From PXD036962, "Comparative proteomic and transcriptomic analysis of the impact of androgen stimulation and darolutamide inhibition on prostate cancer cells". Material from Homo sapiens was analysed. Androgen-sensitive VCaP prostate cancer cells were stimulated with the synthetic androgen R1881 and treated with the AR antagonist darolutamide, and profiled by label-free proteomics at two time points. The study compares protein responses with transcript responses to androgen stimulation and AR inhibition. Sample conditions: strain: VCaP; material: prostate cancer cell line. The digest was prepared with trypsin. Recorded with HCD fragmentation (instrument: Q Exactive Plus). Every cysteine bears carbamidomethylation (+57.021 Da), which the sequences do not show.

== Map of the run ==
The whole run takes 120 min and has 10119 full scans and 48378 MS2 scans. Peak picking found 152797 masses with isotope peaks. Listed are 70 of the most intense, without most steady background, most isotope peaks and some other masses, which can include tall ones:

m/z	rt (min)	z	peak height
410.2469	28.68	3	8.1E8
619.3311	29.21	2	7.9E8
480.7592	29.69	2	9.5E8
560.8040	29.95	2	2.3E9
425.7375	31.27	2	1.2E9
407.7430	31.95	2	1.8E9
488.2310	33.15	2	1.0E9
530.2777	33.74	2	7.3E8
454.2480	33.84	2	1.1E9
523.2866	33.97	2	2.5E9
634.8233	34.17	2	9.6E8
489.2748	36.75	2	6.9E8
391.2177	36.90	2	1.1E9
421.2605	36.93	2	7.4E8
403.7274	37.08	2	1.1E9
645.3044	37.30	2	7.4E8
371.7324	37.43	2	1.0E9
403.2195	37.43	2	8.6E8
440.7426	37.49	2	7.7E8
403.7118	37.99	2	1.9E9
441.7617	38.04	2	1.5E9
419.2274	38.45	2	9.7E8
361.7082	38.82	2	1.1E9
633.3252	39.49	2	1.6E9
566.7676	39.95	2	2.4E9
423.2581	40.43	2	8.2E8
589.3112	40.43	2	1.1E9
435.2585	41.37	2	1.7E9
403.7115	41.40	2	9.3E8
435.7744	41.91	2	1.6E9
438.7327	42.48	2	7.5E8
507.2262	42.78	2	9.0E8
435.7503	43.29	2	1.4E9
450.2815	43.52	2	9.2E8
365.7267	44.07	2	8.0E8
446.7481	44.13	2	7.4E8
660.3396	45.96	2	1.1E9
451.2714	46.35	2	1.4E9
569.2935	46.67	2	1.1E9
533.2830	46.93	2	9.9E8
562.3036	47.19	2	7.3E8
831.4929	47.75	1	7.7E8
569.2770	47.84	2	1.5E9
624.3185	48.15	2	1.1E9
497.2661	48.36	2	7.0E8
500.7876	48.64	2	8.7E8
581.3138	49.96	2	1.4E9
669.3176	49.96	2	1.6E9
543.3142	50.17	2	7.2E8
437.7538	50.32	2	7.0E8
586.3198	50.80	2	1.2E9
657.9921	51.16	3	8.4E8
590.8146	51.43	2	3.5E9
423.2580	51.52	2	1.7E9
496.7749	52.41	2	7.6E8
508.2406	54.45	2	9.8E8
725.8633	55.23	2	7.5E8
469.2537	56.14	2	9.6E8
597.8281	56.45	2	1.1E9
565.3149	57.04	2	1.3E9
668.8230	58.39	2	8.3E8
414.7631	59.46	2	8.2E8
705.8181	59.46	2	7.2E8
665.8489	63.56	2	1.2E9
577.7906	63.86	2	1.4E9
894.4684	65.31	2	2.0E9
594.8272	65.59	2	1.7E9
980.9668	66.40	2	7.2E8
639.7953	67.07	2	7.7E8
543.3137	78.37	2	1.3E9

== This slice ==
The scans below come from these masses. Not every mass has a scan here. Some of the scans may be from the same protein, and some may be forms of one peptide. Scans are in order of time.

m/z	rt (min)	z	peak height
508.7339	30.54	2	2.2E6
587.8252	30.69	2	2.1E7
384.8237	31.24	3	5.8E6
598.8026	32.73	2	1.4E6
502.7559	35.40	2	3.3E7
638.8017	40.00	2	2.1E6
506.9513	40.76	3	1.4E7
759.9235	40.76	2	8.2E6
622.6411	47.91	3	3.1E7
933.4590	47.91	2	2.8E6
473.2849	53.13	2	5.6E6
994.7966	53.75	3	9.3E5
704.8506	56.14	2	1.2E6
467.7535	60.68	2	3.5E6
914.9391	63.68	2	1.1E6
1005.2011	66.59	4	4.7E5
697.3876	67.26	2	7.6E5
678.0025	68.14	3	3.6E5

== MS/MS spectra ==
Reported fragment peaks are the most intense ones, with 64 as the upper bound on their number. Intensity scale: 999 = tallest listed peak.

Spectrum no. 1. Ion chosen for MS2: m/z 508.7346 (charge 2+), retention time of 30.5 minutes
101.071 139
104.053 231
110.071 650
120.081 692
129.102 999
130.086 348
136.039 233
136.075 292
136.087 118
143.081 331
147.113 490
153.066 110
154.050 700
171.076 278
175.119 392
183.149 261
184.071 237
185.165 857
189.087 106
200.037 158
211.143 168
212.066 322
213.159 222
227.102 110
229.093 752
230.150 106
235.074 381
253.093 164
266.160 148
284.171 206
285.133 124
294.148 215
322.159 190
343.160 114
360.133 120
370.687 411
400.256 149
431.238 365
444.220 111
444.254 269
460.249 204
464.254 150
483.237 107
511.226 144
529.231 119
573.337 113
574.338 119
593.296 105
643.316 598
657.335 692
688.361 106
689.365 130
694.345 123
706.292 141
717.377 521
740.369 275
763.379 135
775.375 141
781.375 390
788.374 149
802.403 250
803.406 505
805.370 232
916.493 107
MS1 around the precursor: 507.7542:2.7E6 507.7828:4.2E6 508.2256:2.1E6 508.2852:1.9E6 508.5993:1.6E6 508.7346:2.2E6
Peak assignments:
y1 +K 147.113
y2 +H 284.171
y3 +F 431.238
y5 +PE 657.335
y6 +M 788.374
b2 +NN 229.093
b3 +M 360.133
y1-H2O 129.102
y1-NH3 130.086
y2-H2O 266.160
b2-NH3 212.066
internal PEFH 511.226
Imm-M 104.053
Imm-H 110.071
Imm-F 120.081
Call: NNMPEFHK, almost certain, 99%
Likely also present: VLNDINQAK, charge 2, m/z 507.78; its peaks: b2 213.159, y4 460.249, y5 573.337, y6 688.361, y7 802.403

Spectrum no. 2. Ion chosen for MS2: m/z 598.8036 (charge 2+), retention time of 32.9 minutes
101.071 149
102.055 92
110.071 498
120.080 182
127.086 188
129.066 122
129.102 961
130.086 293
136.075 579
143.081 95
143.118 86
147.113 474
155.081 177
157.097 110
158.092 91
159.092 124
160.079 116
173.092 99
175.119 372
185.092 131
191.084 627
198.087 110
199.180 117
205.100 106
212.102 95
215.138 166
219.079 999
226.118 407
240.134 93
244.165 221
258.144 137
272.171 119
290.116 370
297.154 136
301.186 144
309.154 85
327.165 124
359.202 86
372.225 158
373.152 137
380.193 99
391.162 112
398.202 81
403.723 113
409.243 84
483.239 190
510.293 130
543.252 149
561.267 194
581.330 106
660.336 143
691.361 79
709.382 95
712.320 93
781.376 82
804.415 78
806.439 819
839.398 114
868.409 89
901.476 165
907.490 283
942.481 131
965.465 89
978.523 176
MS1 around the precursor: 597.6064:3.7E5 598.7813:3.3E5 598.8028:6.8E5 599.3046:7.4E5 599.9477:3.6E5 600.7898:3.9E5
Peak assignments:
y1 +K 147.113
y3 +YV 409.243
y4 +T 510.293
y5 +A 581.330
y7 +GA 709.382
y8 +P 806.439
y8^2 403.723
y9 +T 907.490
y10 +A 978.523
b2 +M[Oxidation]A 219.079
b3 +A 290.116
b4 +T 391.162
y1-H2O 129.102
y1-NH3 130.086
b2-CH4SO 155.081
b3-CH4SO 226.118
b4-CH4SO 327.165
b4-H2O 373.152
a2 191.084
internal GA-CO 101.071
internal GA 129.066
internal AA 143.081
internal AT 173.092
internal PGAA 297.154
internal PGAAT 398.202
internal PGAATY 561.267
Imm-Y 136.075
Call: M[Oxidation]AATPGAATYVK, almost certain, 99%

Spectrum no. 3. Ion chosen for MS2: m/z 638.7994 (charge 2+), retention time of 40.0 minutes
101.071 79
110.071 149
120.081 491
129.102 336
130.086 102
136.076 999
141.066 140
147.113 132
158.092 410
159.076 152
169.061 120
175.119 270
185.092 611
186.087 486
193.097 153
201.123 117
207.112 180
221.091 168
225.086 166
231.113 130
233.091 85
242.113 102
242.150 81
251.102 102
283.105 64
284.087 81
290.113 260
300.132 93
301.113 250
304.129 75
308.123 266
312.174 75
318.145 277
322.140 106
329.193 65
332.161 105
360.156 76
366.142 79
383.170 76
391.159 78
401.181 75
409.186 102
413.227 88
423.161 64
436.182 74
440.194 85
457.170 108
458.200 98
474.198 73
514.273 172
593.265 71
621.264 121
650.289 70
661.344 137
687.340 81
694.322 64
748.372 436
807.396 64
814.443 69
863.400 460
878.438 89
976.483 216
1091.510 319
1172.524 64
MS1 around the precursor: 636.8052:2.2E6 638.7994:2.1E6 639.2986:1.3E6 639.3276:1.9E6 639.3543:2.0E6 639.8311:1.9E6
Peak assignments:
y1 +R 175.119
y2 +H 312.174
y3 +T 413.227
y4 +T 514.273
y5 +F 661.344
y6 +S 748.372
y7 +D 863.400
y8 +L 976.483
y9 +D 1091.510
b2 +NA 186.087
b3 +D 301.113
b2-NH3 169.061
b3-H2O 283.105
b3-NH3 284.087
a2 158.092
Imm-H 110.071
Imm-F 120.081
Call: NADLDSFTTHR, almost certain, 99%

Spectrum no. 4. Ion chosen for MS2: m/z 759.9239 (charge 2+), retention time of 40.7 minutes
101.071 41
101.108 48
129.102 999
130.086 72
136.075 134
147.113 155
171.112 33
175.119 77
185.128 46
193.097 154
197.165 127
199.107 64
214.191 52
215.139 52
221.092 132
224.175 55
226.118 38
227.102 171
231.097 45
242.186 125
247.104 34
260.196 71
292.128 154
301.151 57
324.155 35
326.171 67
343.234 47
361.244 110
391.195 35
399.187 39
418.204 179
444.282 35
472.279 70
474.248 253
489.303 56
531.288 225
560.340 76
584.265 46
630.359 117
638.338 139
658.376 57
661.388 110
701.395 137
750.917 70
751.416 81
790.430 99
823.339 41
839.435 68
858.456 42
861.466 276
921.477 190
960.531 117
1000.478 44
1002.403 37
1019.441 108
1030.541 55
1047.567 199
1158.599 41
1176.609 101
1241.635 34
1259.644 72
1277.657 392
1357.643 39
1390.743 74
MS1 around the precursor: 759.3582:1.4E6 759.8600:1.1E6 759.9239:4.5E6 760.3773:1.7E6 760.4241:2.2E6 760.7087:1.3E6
Peak assignments:
y1 +K 147.113
y2 +I 260.196
y3 +T 361.244
y4 +Q 489.303
y5 +A 560.340
y6 +T 661.388
y7 +E 790.430
y8 +A 861.466
y9 +V 960.531
y10 +S 1047.567
y11 +E 1176.609
y12 +T 1277.657
y13 +I 1390.743
b2 +KI 242.186
b3 +T 343.234
b4 +E 472.279
b6 +SV 658.376
b8 +AE 858.456
b10 +TA 1030.541
b11 +Q 1158.599
b12 +T 1259.644
y1-H2O 129.102
y1-NH3 130.086
b2-H2O 224.175
b12-H2O 1241.635
a1 101.108
a2 214.191
a4 444.282
p-H2O^2 750.917
internal TAQ 301.151
Imm-Q 101.071
p-H2O^2+i 751.416
Call: KITESVAETAQTIK, almost certain, 99%

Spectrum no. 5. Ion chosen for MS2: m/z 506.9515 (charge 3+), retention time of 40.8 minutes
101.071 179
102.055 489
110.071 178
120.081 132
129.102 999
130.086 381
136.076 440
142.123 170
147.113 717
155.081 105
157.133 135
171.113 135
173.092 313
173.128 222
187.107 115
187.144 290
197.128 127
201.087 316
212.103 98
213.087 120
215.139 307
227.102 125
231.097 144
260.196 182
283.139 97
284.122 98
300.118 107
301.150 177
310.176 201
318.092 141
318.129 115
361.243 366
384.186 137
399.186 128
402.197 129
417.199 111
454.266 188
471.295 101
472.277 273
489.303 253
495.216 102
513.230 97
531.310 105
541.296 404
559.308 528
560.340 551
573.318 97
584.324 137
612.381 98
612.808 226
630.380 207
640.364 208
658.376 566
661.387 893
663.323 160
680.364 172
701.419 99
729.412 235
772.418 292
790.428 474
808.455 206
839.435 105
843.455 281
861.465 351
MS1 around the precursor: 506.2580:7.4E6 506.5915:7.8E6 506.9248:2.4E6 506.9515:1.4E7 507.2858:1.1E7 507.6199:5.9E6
Same neutral mass as scan 4, in a different charge state and at about the same time. Shared peaks include scan 4's y1, y2, y3, y4, y5, y6, y7 and y8.
Peak assignments:
y1 +K 147.113
y2 +I 260.196
y3 +T 361.243
y4 +Q 489.303
y5 +A 560.340
y6 +T 661.387
y7 +E 790.428
y8 +A 861.465
b4 472.277
b5 +S 559.308
b6 +V 658.376
b7 +A 729.412
y1-H2O 129.102
y1-NH3 130.086
y4-H2O 471.295
y7-H2O 772.418
y8-H2O 843.455
b4-H2O 454.266
b5-H2O 541.296
b6-H2O 640.364
a5 531.310
a6 630.380
a7 701.419
internal TA-H2O 155.081
internal VA 171.113
internal TA 173.092
internal SV 187.107
internal IT-CO 187.144
internal IT-H2O 197.128
internal AE 201.087
internal TE-H2O 213.087
internal IT 215.139
internal TE 231.097
internal TAQ-H2O 283.139
internal TES-H2O 300.118
internal TAQ 301.150
internal TES 318.129
internal TAQT 402.197
internal TESV 417.199
Imm-Q 101.071
Imm-E 102.055
Call: KITESVAETAQTIK, almost certain, 99%

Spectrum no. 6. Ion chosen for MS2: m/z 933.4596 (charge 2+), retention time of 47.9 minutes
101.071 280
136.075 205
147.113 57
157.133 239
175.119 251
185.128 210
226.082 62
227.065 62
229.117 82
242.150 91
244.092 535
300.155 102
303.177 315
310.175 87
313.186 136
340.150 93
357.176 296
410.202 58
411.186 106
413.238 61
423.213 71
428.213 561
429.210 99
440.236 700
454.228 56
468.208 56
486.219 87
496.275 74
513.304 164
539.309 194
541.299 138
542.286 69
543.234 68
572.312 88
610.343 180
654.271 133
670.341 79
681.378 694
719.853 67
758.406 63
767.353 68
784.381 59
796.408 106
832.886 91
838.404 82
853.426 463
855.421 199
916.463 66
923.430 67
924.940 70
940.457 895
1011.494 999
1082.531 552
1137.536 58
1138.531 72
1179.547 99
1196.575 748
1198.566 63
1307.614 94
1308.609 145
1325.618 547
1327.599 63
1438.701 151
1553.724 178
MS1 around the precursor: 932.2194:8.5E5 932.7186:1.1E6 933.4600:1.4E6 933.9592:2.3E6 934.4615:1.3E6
Peak assignments:
y1 +R 175.119
y2 +Q 303.177
y3 +H 440.236
y4 +V 539.309
y5 +A 610.343
y6 +A 681.378
y7 +D 796.408
y8 +G 853.426
y9 +S 940.457
y10 +A 1011.494
y11 +A 1082.531
y12 +N 1196.575
y13 +E 1325.618
y14 +L 1438.701
y14^2 719.853
y15 +D 1553.724
b2 +AL 185.128
b3 +Q 313.186
b4 +D 428.213
b5 +L 541.299
b6 +E 670.341
b7 +N 784.381
b8 +A 855.421
b14 1327.599
y3-NH3 423.213
y9-NH3 923.430
y12-NH3 1179.547
y13-H2O 1307.614
y16-NH3^2 832.886
b4-H2O 410.202
b4-NH3 411.186
b7-NH3 767.353
a2 157.133
a5 513.304
p-NH3^2 924.940
internal DL 229.117
internal LQ 242.150
internal QD 244.092
internal LQD 357.176
internal QDLE 486.219
Imm-Q 101.071
y13-H2O+i 1308.609
Call: ALQDLENAASGDAAVHQR, almost certain, 99%

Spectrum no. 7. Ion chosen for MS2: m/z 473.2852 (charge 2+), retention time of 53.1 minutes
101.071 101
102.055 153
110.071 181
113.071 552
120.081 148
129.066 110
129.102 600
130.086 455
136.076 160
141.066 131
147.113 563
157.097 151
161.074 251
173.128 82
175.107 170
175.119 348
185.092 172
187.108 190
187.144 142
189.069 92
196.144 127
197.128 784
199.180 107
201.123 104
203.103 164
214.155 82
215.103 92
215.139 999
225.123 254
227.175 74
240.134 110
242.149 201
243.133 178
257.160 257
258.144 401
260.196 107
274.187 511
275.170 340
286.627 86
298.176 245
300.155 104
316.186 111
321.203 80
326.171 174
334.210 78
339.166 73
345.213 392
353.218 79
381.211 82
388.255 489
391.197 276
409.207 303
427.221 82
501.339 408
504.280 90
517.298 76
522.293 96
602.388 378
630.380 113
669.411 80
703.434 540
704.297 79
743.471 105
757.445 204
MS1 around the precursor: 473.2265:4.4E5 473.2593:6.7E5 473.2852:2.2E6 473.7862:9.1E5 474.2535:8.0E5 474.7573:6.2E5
Peak assignments:
y1 +K 147.113
y2 +Q 275.170
y3 +L 388.255
y4 +L 501.339
y5 +T 602.388
y6 +T 703.434
b2 +EL 243.133
y1-H2O 129.102
y1-NH3 130.086
y2-H2O 257.160
y2-NH3 258.144
b2-H2O 225.123
b3-H2O 326.171
b4-H2O 427.221
a1 102.055
a2 215.139
a3 316.186
Imm-Q 101.071
Call: ELTTLLQK, highly likely, 85%

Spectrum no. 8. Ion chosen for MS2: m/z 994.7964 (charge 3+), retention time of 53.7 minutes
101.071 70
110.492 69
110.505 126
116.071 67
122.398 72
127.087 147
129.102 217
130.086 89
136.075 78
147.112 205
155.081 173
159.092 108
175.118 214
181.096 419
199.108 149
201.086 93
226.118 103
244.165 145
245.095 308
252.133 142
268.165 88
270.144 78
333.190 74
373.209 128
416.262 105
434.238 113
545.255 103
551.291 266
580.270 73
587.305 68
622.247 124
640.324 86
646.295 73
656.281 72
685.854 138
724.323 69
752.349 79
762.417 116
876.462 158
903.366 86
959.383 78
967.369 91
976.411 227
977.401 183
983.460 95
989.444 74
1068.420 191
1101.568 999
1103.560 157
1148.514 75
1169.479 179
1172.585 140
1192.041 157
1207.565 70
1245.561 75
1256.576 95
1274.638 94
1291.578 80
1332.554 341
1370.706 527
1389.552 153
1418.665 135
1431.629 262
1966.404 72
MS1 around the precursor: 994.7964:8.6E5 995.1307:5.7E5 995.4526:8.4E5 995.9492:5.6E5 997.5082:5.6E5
Peak assignments:
y1 +K 147.112
y2 +W 333.190
y3 +T 434.238
y6 +SQL 762.417
y7 +N 876.462
y9 +PQ 1101.568
y9^2 551.291
y10 +A 1172.585
y12 +PT 1370.706
y12^2 685.854
y22^2 1245.561
b2 +M[Oxidation]P 245.095
b5 +TFE 622.247
b8 +SEE 967.369
b9 +T 1068.420
b11^2 +KD 656.281
y1-H2O 129.102
y1-NH3 130.086
b2-CH4SO 181.096
b8-CH4SO 903.366
internal APT-H2O 252.133
internal APT 270.144
Imm-Q 101.071
Imm-W 159.092
Call: M[Oxidation]PTFESEETKDTEAPTAPQNSQLTWK, almost certain, 99%

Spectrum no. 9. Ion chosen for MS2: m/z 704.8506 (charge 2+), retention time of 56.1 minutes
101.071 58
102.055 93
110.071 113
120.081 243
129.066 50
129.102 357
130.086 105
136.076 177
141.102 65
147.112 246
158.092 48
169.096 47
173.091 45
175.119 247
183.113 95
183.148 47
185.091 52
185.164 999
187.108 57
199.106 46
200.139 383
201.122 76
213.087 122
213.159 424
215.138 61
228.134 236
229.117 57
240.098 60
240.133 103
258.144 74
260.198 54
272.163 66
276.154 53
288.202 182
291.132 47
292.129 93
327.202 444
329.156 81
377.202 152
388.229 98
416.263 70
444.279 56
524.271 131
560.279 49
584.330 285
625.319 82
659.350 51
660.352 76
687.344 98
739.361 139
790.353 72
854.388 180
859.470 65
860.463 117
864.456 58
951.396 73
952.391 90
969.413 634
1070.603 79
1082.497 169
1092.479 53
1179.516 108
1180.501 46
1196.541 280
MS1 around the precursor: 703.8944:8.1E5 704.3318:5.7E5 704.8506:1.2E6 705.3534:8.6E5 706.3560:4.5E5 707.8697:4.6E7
Peak assignments:
y1 +K 147.112
y2 +E 276.154
y3 +T 377.202
y4 +F 524.271
y5 +T 625.319
y6 +N 739.361
y7 +D 854.388
y8 +N[Deamidated] 969.413
y9 +L 1082.497
y10 +N 1196.541
b2 +VI 213.159
b3 +N 327.202
y1-H2O 129.102
y1-NH3 130.086
y2-H2O 258.144
y8-H2O 951.396
y8-NH3 952.391
y10-NH3 1179.516
a2 185.164
internal IN-CO 200.139
internal LN[Deamidated]-CO 201.122
internal IN 228.134
internal LN[Deamidated] 229.117
Imm-E 102.055
Imm-F 120.081
Call: VINLN[Deamidated]DNTFTEK, almost certain, 99%

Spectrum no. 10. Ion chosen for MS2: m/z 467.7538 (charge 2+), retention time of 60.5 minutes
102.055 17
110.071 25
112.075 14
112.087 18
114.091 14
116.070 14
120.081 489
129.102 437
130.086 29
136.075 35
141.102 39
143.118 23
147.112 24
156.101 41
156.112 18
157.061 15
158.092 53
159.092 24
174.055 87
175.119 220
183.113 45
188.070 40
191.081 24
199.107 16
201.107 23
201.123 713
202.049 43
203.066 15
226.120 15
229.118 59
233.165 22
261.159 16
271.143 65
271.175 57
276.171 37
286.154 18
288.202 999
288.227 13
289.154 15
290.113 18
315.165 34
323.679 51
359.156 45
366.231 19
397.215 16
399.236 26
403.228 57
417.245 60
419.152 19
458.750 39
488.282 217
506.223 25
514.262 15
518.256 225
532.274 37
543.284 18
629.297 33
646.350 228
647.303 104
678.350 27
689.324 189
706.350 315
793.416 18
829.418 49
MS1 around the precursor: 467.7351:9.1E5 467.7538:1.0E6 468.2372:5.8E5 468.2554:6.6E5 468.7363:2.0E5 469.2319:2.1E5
Peak assignments:
y1 +R 175.119
y2 +I 288.202
y3 +D 403.228
y4 +D 518.256
y5 +K 646.350
y5^2 323.679
y6 +F 793.416
y6^2 397.215
b2 +[Formyl]-LF 289.154
b3 +K 417.245
b4 +D 532.274
b5 +D 647.303
y1-NH3 158.092
y2-NH3 271.175
y5-NH3^2 315.165
b2-H2O 271.143
b3-H2O 399.236
b4-H2O 514.262
b5-H2O 629.297
a1 114.091
a2 261.159
p-H2O^2 458.750
internal DI-CO 201.123
internal DI 229.118
internal FK 276.171
internal KDD 359.156
internal FKDD 506.223
Imm-R-NH3 112.087
Imm-F 120.081
Call: [Formyl]-LFKDDIR, highly likely, 90%

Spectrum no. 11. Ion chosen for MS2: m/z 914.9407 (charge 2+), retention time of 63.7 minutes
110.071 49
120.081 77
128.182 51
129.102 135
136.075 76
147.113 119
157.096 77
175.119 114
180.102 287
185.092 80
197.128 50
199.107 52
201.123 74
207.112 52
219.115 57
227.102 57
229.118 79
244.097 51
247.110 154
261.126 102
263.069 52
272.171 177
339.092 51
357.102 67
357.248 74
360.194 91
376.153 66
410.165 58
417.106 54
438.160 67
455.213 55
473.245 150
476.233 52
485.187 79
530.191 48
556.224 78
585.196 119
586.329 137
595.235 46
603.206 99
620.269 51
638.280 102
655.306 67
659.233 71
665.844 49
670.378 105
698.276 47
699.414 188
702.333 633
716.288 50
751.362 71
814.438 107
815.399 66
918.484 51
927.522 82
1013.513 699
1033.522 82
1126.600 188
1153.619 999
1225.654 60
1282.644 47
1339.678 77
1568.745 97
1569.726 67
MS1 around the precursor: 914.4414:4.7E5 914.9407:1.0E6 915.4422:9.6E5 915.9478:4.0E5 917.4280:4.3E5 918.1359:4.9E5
Peak assignments:
y1 +R 175.119
y2 +P 272.171
y4 +SN 473.245
y5 +I 586.329
y6 +I 699.414
y7 +D 814.438
y8 +L 927.522
y10 +PE 1153.619
y12 +GE 1339.678
y14 +DN 1568.745
b2 +LM[Oxidation] 261.126
b3 +D 376.153
b2-CH4SO 197.128
b5-NH3 530.191
b6-NH3 659.233
internal PELD 455.213
Call: LM[Oxidation]DNGEPELDIISNPR, almost certain, 99%

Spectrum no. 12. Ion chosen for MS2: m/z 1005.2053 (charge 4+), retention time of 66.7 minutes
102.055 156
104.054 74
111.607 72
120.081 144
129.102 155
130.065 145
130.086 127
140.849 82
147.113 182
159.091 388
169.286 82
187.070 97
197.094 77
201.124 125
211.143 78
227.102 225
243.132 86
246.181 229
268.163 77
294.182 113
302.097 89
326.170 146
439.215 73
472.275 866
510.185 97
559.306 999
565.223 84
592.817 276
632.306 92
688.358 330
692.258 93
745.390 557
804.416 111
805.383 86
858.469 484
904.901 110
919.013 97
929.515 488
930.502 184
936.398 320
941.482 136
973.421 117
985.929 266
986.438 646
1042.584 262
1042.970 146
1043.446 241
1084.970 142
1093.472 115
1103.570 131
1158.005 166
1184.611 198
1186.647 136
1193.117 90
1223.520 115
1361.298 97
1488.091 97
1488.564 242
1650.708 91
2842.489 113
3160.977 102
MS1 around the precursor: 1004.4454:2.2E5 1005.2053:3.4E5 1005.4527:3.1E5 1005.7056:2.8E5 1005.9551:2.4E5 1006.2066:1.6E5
Peak assignments:
y1 +K 147.113
y2 +V 246.181
y4 +PE 472.275
y5 +S 559.306
y6 +W 745.390
y7 +L 858.469
y8 +A 929.515
y9 +L 1042.584
b6 688.358
b14^2 805.383
b16^2 +M[Oxidation]D 936.398
b17^2 +V 985.929
b18^2 +N 1042.970
b19^2 +T 1093.472
b20^2 +E 1158.005
b26^2 1488.091
y1-H2O 129.102
y1-NH3 130.086
b19-NH3^2 1084.970
internal GE 187.070
internal SL 201.124
internal LP 211.143
internal PE 227.102
internal EL 243.132
internal DGE 302.097
internal PEV 326.170
Imm-E 102.055
Imm-M 104.054
Imm-W 159.091
b17^2+i 986.438
Call: RTETSLPETEVDHNM[Oxidation]DVNTEEDDDGELALWSPEVK selected as M+1, highly likely, 90%

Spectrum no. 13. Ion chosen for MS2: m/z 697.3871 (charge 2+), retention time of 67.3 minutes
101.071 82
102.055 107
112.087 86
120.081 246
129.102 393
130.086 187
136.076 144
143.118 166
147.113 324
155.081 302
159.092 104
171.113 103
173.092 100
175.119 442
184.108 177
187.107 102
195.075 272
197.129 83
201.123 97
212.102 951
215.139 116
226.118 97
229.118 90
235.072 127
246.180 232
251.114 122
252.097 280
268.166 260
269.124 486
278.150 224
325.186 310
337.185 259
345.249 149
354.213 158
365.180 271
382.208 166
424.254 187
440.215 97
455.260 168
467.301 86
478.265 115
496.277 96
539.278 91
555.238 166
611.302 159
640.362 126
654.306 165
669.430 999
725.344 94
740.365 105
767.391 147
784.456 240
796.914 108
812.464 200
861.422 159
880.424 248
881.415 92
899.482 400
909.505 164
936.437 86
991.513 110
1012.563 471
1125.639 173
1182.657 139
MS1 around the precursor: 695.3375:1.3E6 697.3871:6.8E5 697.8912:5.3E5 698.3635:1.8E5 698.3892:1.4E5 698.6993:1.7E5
Peak assignments:
y1 +K 147.113
y2 +V 246.180
y3 +V 345.249
y6 +PNL 669.430
y7 +D 784.456
y8 +D 899.482
y9 +L 1012.563
y10 +L 1125.639
y12^2 +PG 640.362
b2 +NP 212.102
b3 +G 269.124
b4 +L 382.208
b7 +LDD 725.344
b9 +PN 936.437
y1-H2O 129.102
y1-NH3 130.086
b2-NH3 195.075
b3-H2O 251.114
b3-NH3 252.097
b4-NH3 365.180
b5-NH3 478.265
a2 184.108
a4 354.213
internal GL-CO 143.118
internal PG 155.081
internal GL 171.113
internal LD-CO 201.123
internal LD 229.118
internal PGL 268.166
internal PNL 325.186
internal PNLV 424.254
internal DPNL 440.215
internal PGLLD 496.277
internal PGLLDD 611.302
Call: NPGLLDDPNLVVK, almost certain, 99%

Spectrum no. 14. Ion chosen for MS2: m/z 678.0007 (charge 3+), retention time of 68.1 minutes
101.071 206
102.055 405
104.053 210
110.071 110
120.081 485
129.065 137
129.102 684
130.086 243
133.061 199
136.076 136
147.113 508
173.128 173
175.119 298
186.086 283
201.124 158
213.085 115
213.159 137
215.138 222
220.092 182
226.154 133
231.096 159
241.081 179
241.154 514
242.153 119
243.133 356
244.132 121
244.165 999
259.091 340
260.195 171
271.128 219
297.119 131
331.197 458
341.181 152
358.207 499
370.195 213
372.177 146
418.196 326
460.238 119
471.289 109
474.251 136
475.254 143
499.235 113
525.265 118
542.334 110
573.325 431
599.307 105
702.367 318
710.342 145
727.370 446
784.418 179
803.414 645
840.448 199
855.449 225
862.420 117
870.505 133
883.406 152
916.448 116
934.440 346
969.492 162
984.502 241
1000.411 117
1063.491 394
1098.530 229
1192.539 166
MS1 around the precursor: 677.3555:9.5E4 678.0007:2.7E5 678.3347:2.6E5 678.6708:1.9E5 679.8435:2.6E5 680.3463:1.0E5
Peak assignments:
y1 +K 147.113
y2 +P 244.165
y3 +S 331.197
y4 +E 460.238
y5 +L 573.325
y6 +E 702.367
y7 +T 803.414
y8 +M 934.440
y9 +E 1063.491
y10 +E 1192.539
b2 +KD 244.132
b6 599.307
b7 +Q 727.370
b8 +L 840.448
b9 +E 969.492
b10 +E 1098.530
y1-H2O 129.102
y1-NH3 130.086
y2-H2O 226.154
y8-H2O 916.448
b5-NH3 525.265
b7-NH3 710.342
internal QG 186.086
internal TE-H2O 213.085
internal LE-CO 215.138
internal TE 231.096
internal EE-H2O 241.081
internal LE 243.133
internal EE 259.091
internal LEE 372.177
Imm-Q 101.071
Imm-E 102.055
Imm-M 104.053
Call: KDGLQGQLEEMTELESPK, almost certain, 99%

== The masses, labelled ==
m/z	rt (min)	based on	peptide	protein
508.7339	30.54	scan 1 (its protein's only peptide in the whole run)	NNMPEFHK	CFAP418 (rests on one peptide)
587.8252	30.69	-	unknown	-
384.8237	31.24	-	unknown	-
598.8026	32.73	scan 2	M[Oxidation]AATPGAATYVK	EMSY
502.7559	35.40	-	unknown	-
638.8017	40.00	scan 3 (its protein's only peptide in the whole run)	NADLDSFTTHR	FBXW8 (rests on one peptide)
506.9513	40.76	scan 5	KITESVAETAQTIK	SYAP1
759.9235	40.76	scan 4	KITESVAETAQTIK	SYAP1
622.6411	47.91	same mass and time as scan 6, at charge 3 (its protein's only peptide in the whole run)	ALQDLENAASGDAAVHQR	RPRD1A (rests on one peptide)
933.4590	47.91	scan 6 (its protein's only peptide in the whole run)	ALQDLENAASGDAAVHQR	RPRD1A (rests on one peptide)
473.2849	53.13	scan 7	ELTTLLQK	-
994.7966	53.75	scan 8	M[Oxidation]PTFESEETKDTEAPTAPQNSQLTWK	STRN3
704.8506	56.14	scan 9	VINLN[Deamidated]DNTFTEK	RANGAP1
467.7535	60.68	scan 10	[Formyl]-LFKDDIR	UBA2
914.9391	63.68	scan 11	LM[Oxidation]DNGEPELDIISNPR	MORC2
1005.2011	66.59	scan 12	RTETSLPETEVDHNM[Oxidation]DVNTEEDDDGELALWSPEVK selected as M+1	PATJ
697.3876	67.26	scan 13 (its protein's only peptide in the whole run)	NPGLLDDPNLVVK	LPIN3 (rests on one peptide)
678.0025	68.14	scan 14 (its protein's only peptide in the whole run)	KDGLQGQLEEMTELESPK	KRTCAP3 (or a close relative) (rests on one peptide)